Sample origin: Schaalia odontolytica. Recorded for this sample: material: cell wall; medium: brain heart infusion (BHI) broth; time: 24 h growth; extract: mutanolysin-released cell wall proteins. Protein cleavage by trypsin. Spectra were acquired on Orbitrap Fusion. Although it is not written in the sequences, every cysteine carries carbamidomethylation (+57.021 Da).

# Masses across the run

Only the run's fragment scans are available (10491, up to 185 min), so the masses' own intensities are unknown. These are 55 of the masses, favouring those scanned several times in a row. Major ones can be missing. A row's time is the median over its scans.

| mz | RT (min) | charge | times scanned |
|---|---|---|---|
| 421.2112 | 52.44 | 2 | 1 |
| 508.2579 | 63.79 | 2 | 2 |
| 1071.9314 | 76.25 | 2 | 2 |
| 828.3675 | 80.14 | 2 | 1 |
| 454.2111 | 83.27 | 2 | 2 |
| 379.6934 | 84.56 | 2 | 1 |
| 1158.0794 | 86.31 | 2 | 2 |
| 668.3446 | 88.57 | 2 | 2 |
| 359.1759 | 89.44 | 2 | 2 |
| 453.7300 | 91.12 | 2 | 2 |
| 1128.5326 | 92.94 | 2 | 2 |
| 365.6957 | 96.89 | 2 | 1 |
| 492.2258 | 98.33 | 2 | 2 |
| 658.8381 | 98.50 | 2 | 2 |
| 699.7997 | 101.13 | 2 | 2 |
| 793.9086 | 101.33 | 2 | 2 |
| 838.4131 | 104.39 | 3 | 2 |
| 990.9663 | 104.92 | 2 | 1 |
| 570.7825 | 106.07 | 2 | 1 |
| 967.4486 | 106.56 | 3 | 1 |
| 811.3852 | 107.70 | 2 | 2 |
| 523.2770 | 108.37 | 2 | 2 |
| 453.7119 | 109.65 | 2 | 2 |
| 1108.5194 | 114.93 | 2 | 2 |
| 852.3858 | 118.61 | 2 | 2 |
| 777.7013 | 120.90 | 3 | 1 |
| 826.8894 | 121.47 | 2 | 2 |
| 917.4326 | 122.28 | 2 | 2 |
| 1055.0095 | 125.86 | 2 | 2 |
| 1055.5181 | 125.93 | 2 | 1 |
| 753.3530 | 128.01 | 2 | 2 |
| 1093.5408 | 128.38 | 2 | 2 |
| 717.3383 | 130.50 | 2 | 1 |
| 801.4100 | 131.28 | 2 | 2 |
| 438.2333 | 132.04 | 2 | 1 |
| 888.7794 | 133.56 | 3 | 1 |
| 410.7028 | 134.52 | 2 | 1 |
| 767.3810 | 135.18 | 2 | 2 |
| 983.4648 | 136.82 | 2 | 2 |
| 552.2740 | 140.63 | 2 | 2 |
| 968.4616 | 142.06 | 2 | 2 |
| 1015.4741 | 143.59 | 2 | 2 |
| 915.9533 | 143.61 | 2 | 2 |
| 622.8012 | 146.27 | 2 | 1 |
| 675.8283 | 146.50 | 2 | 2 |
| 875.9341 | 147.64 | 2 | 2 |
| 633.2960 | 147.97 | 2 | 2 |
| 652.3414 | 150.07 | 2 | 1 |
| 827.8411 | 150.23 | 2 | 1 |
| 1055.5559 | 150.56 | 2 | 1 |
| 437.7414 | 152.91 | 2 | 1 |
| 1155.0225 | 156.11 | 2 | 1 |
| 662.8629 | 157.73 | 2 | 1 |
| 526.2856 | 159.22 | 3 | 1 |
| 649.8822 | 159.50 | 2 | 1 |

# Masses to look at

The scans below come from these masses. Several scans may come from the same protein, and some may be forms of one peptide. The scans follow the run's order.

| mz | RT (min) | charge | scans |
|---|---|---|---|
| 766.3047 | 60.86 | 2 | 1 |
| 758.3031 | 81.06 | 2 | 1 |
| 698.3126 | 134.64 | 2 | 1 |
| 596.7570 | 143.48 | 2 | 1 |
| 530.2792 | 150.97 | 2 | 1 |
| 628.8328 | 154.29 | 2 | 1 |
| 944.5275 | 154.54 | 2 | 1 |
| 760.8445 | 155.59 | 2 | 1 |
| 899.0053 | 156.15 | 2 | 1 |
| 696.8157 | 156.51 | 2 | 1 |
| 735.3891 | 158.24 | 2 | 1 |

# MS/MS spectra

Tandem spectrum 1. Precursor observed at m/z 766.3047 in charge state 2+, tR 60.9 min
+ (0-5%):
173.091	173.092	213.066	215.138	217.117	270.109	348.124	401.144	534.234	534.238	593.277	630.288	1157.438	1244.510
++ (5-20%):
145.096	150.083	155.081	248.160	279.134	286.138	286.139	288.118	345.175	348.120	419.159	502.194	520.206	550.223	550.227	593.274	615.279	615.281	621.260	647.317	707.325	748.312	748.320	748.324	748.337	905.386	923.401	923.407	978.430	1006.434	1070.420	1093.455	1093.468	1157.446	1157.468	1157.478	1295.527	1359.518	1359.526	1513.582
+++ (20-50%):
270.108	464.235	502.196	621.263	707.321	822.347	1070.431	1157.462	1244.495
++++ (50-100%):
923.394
Call: ATDSSM(+15.99)TDNESETK
ID confidence: very strong, 99%
Other contenders: -
Fragment matches: 145.096: a2 | 155.081: b2-18 | 173.092: b2 | 248.160: y2 | 270.108: b3-18 | 288.118: b3 | 464.235: y4 | 593.277: y5 | 707.321: y6 | 822.347: y7 | 905.386: y8-18 | 923.394: y8 | 1006.434: y9-64 | 1070.431: y9 | 1093.468: y10-64 | 1157.462: y10 | 1244.495: y11 | 1295.527: y12-64 | 1359.518: y12

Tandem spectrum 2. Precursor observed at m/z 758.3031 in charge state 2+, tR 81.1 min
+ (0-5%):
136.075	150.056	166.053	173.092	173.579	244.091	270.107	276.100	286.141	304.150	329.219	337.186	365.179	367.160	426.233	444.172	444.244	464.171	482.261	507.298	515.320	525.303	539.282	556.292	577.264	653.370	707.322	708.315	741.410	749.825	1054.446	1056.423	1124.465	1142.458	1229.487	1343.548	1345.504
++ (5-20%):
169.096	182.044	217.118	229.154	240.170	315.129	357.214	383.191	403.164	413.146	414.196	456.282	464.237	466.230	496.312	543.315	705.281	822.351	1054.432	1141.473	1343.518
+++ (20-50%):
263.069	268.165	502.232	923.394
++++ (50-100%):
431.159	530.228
Relative to scan 1, this peptide measures about 16.00 Da lighter. Shared peaks include that scan's b2, y4, y6, y7 and y8. Moved by the same mass: that scan's y9 to 1054.432, y10 to 1141.473, y12 to 1343.518.
Call: ATDSSMTDNESETK
ID confidence: strong, 90%
Other contenders: -
Fragment matches: 173.092: b2 | 270.107: b3-18 | 403.164: y7-17^2 | 444.172: b5-18 | 464.237: y4 | 707.322: y6 | 822.351: y7 | 923.394: y8 | 1054.432: y9 | 1141.473: y10 | 1343.518: y12

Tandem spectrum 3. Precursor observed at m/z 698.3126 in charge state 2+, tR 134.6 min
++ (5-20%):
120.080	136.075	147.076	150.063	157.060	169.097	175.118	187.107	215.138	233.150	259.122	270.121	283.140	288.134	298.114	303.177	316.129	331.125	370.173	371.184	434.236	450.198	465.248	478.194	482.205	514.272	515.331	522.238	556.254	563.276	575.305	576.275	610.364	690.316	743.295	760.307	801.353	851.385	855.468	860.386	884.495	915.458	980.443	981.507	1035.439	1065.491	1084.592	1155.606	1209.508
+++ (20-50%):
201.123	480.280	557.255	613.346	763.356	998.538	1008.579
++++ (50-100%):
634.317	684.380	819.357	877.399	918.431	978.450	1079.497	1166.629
Call: SENFVENSADGAR
ID confidence: very strong, 99%
Other contenders: -
Fragment matches: 120.080: F immonium | 175.118: y1 | 303.177: y3 | 331.125: b3 | 450.198: a4 | 478.194: b4 | 576.275: y6 | 690.316: y7 | 801.353: y8-18 | 819.357: y8 | 918.431: y9 | 1065.491: y10

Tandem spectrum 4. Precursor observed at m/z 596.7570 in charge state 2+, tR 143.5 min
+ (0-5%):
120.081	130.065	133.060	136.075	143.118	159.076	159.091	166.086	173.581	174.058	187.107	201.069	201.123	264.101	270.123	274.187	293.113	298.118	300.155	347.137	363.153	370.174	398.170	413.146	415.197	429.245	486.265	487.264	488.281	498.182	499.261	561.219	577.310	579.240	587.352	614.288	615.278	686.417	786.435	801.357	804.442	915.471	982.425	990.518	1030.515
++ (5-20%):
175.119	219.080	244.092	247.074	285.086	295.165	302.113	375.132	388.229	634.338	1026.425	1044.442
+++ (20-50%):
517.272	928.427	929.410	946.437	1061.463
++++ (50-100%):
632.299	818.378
Call: MDQWDENVR
ID confidence: very strong, 99%
Other contenders: -
Fragment matches: 159.091: W immonium | 175.119: y1 | 219.080: a2 | 244.092: int DQ | 247.074: b2 | 274.187: y2 | 302.113: int WD | 347.137: a3 | 375.132: b3 | 388.229: y3 | 499.261: y4-18 | 517.272: y4 | 614.288: y5-18 | 615.278: y5-17 | 632.299: y5 | 801.357: y6-17 | 818.378: y6 | 928.427: y7-18 | 929.410: y7-17 | 946.437: y7 | 1044.442: y8-17 | 1061.463: y8

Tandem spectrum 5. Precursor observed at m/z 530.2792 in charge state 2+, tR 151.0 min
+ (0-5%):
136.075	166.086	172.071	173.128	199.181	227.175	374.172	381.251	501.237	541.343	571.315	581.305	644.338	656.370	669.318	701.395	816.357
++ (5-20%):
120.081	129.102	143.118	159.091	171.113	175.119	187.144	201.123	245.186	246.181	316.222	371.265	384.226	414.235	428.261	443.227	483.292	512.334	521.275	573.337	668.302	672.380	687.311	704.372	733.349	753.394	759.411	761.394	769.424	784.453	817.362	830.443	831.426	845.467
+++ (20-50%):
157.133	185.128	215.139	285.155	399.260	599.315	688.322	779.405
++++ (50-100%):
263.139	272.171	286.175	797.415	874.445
Call: KAVDGGAPTPF
ID confidence: moderate, 75%
Other contenders: -
Fragment matches: 120.081: F immonium | 166.086: y1 | 263.139: y2 | 414.235: b4 | 443.227: y4-18 | 521.275: prec-18^2 | 581.305: b7-18 | 599.315: b7 | 769.424: a9 | 779.405: b9-18 | 797.415: b9

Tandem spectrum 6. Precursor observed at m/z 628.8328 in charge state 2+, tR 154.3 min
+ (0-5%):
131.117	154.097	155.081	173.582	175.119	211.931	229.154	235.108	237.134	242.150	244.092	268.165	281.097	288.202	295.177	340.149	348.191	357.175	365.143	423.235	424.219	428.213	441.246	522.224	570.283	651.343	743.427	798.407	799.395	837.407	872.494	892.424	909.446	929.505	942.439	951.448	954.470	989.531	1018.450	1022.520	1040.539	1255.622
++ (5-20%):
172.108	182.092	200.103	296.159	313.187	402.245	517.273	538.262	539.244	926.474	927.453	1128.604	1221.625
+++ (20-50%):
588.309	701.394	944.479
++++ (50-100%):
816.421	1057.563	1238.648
Call: QALQDLADNLR
ID confidence: very strong, 99%
Other contenders: -
Fragment matches: 172.108: a2 | 175.119: y1 | 182.092: b2-18 | 200.103: b2 | 242.150: int LQ | 244.092: int QD | 288.202: y2 | 295.177: b3-18 | 296.159: b3-17 | 313.187: b3 | 357.175: int LQD | 402.245: y3 | 423.235: b4-18 | 424.219: b4-17 | 428.213: int ALQD | 441.246: b4 | 517.273: y4 | 538.262: b5-18 | 539.244: b5-17 | 588.309: y5 | 651.343: b6-18 | 701.394: y6 | 798.407: y7-18 | 799.395: y7-17 | 816.421: y7 | 837.407: b8-18 | 926.474: y8-18 | 927.453: y8-17 | 944.479: y8 | 951.448: b9-18 | 1040.539: y9-17 | 1057.563: y9 | 1128.604: y10

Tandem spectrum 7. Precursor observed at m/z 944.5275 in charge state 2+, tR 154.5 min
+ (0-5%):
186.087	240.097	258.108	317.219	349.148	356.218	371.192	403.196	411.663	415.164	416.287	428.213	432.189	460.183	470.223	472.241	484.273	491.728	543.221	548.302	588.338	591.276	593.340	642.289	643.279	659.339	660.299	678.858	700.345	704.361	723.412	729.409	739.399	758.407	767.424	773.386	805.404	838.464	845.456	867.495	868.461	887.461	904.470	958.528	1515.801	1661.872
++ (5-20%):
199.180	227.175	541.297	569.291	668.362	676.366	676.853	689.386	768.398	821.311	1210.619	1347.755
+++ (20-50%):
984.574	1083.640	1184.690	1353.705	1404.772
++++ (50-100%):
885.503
Call: LIEQGYTVVPVTGDVVAK
ID confidence: very strong, 99%
Other contenders: -
Fragment matches: 186.087: int QG | 199.180: a2 | 227.175: b2 | 240.097: int EQ-18 | 258.108: int EQ | 317.219: y3 | 349.148: int QGY | 356.218: b3 | 371.192: int IEQ | 416.287: y4 | 428.213: int IEQG | 470.223: int PVTGD | 484.273: b4 | 541.297: b5 | 569.291: int PVTGDV | 588.338: y6 | 676.366: a6 | 689.386: y7 | 704.361: b6 | 758.407: y15-17^2 | 805.404: b7 | 867.495: y9-18 | 885.503: y9 | 887.461: b8-17 | 904.470: b8 | 984.574: y10 | 1083.640: y11 | 1184.690: y12 | 1347.755: y13 | 1404.772: y14 | 1515.801: y15-17 | 1661.872: y16

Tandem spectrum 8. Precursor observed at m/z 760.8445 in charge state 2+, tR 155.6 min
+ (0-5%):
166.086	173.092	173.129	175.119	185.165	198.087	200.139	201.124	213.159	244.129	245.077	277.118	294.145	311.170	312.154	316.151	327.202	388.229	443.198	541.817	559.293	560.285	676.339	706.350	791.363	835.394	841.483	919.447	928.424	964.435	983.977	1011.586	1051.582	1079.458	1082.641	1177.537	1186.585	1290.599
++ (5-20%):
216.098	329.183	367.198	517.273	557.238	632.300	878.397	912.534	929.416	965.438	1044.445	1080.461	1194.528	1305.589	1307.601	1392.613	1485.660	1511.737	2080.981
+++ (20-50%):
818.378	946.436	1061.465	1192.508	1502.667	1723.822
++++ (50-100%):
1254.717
Against scan 4, this peptide measures about 328.18 Da heavier. Recurring here: that scan's y1, y3, y4, y5, y6, y7 and y8.
Call: QSLMDQWDENVR
ID confidence: very strong, 99%
Other contenders: -
Fragment matches: 173.129: int SL-28 | 175.119: y1 | 198.087: b2-18 | 201.124: int SL | 216.098: b2 | 245.077: int DE | 311.170: b3-18 | 312.154: b3-17 | 329.183: b3 | 388.229: y3 | 443.198: b4-17 | 517.273: y4 | 557.238: b5-18 | 632.300: y5 | 818.378: y6 | 928.424: y7-18 | 929.416: y7-17 | 946.436: y7 | 1044.445: y8-17 | 1061.465: y8 | 1192.508: y9 | 1305.589: y10 | 1392.613: y11

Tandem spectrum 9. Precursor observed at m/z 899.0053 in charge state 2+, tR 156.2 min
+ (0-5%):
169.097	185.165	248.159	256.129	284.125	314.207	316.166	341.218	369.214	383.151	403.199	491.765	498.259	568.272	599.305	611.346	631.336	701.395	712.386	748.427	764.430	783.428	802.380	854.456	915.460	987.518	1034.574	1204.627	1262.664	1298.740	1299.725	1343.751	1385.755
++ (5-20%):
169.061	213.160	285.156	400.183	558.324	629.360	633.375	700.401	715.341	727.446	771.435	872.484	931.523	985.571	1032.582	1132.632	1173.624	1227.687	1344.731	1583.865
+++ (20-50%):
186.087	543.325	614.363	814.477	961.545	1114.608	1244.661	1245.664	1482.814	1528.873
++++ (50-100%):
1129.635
Call: LVTPSAIELTAAAPNVTK as its M+1 isotope
ID confidence: strong, 90%
Other contenders: -
Fragment matches: 185.165: a2 | 213.160: b2 | 248.159: y2 | 256.129: int PSA | 314.207: b3 | 369.214: int PSAI | 498.259: int PSAIE | 558.324: y5 | 611.346: y6-18 | 629.360: y6 | 700.401: y7 | 771.435: y8 | 783.428: y16-18^2 | 872.484: y9 | 985.571: y10 | 1114.608: y11 | 1227.687: y12 | 1298.740: y13 | 1385.755: y14 | 1482.814: y15 | 1583.865: y16

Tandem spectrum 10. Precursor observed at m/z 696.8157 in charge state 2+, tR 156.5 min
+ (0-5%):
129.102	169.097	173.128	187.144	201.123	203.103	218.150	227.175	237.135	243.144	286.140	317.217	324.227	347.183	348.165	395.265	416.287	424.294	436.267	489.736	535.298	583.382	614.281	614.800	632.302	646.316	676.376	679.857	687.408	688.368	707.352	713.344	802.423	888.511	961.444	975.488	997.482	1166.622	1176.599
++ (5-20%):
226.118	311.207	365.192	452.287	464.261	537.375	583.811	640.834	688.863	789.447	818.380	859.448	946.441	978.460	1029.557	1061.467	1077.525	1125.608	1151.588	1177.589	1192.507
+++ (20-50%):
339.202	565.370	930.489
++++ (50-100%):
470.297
Relative to scan 8, the neutral mass is about 128.06 Da lighter. Shared peaks include that scan's y5, y6, y7, y8 and y9. Moved by the same mass: scan 8's b3 to 201.123 (b2 here).
Call: SLMDQWDENVR
ID confidence: strong, 85%
Other contenders: -
Fragment matches: 173.128: a2 | 201.123: b2 | 632.302: y5 | 818.380: y6 | 946.441: y7 | 1061.467: y8 | 1192.507: y9

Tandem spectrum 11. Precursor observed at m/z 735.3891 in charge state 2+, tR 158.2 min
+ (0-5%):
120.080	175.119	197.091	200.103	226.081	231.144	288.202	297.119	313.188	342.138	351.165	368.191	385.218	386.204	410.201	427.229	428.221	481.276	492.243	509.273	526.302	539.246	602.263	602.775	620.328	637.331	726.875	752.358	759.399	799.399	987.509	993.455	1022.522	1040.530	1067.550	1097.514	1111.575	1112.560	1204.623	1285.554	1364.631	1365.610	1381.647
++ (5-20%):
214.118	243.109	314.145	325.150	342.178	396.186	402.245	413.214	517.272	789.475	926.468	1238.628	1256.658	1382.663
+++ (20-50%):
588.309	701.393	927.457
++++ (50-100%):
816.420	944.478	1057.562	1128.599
Compared with scan 6, the neutral mass is about 213.11 Da heavier. Recurring here: that scan's y3, y4, y5, y6, y7, y8, y9 and y10. Shifted by that mass: that scan's b2 to 413.214 (b4 here), b3 to 526.302 (b5 here).
Call: VNQALQDLADNLR
ID confidence: very strong, 99%
Other contenders: -
Fragment matches: 175.119: y1 | 197.091: b2-17 | 200.103: int QA | 214.118: b2 | 243.109: int NQ | 288.202: y2 | 313.188: int QAL | 314.145: int NQA | 325.150: b3-17 | 342.178: b3 | 385.218: y3-17 | 396.186: b4-17 | 402.245: y3 | 413.214: b4 | 427.229: int NQAL | 509.273: b5-17 | 517.272: y4 | 526.302: b5 | 588.309: y5 | 637.331: b6-17 | 701.393: y6 | 726.875: prec-17^2 | 752.358: b7-17 | 799.399: y7-17 | 816.420: y7 | 926.468: y8-18 | 927.457: y8-17 | 944.478: y8 | 1040.530: y9-17 | 1057.562: y9 | 1111.575: y10-17 | 1128.599: y10 | 1256.658: y11

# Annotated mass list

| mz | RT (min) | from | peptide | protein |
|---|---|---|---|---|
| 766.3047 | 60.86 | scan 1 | ATDSSM(+15.99)TDNESETK | ESAT-6-like protein (A0A0V8RZP9) |
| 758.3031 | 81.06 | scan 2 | ATDSSMTDNESETK | ESAT-6-like protein (A0A0V8RZP9) |
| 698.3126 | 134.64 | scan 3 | SENFVENSADGAR | Collagen-binding protein (A0A0V8RYJ2) |
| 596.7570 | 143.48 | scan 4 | MDQWDENVR | ESAT-6-like protein (A0A0V8RZP9) |
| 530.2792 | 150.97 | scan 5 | KAVDGGAPTPF (uncertain) | Collagen-binding protein (A0A0V8RYJ2), if the peptide is right |
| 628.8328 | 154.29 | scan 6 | QALQDLADNLR | ESAT-6-like protein (A0A0V8RZP9) |
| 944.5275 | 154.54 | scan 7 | LIEQGYTVVPVTGDVVAK | Collagen-binding protein (A0A0V8RYJ2) |
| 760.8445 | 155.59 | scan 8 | QSLMDQWDENVR | ESAT-6-like protein (A0A0V8RZP9) |
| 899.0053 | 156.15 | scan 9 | LVTPSAIELTAAAPNVTK as its M+1 isotope | Collagen-binding protein (A0A0V8RYJ2) |
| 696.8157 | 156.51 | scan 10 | SLMDQWDENVR | ESAT-6-like protein (A0A0V8RZP9) |
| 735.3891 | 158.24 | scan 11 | VNQALQDLADNLR | ESAT-6-like protein (A0A0V8RZP9) |

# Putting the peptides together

- Scans 1, 2, 4, 6, 8, 10 and 11: 6 peptides of ESAT-6-like protein (APY09_04240, A0A0V8RZP9). These scans cover residues 56-67 and 69-95 of its 105 residues.
- Scans 3, 7 and 9: 3 peptides of Collagen-binding protein (APY09_01950, A0A0V8RYJ2). These scans cover residues 138-168 and 1272-1289 of its 1951 residues. Scan 5 may belong here too.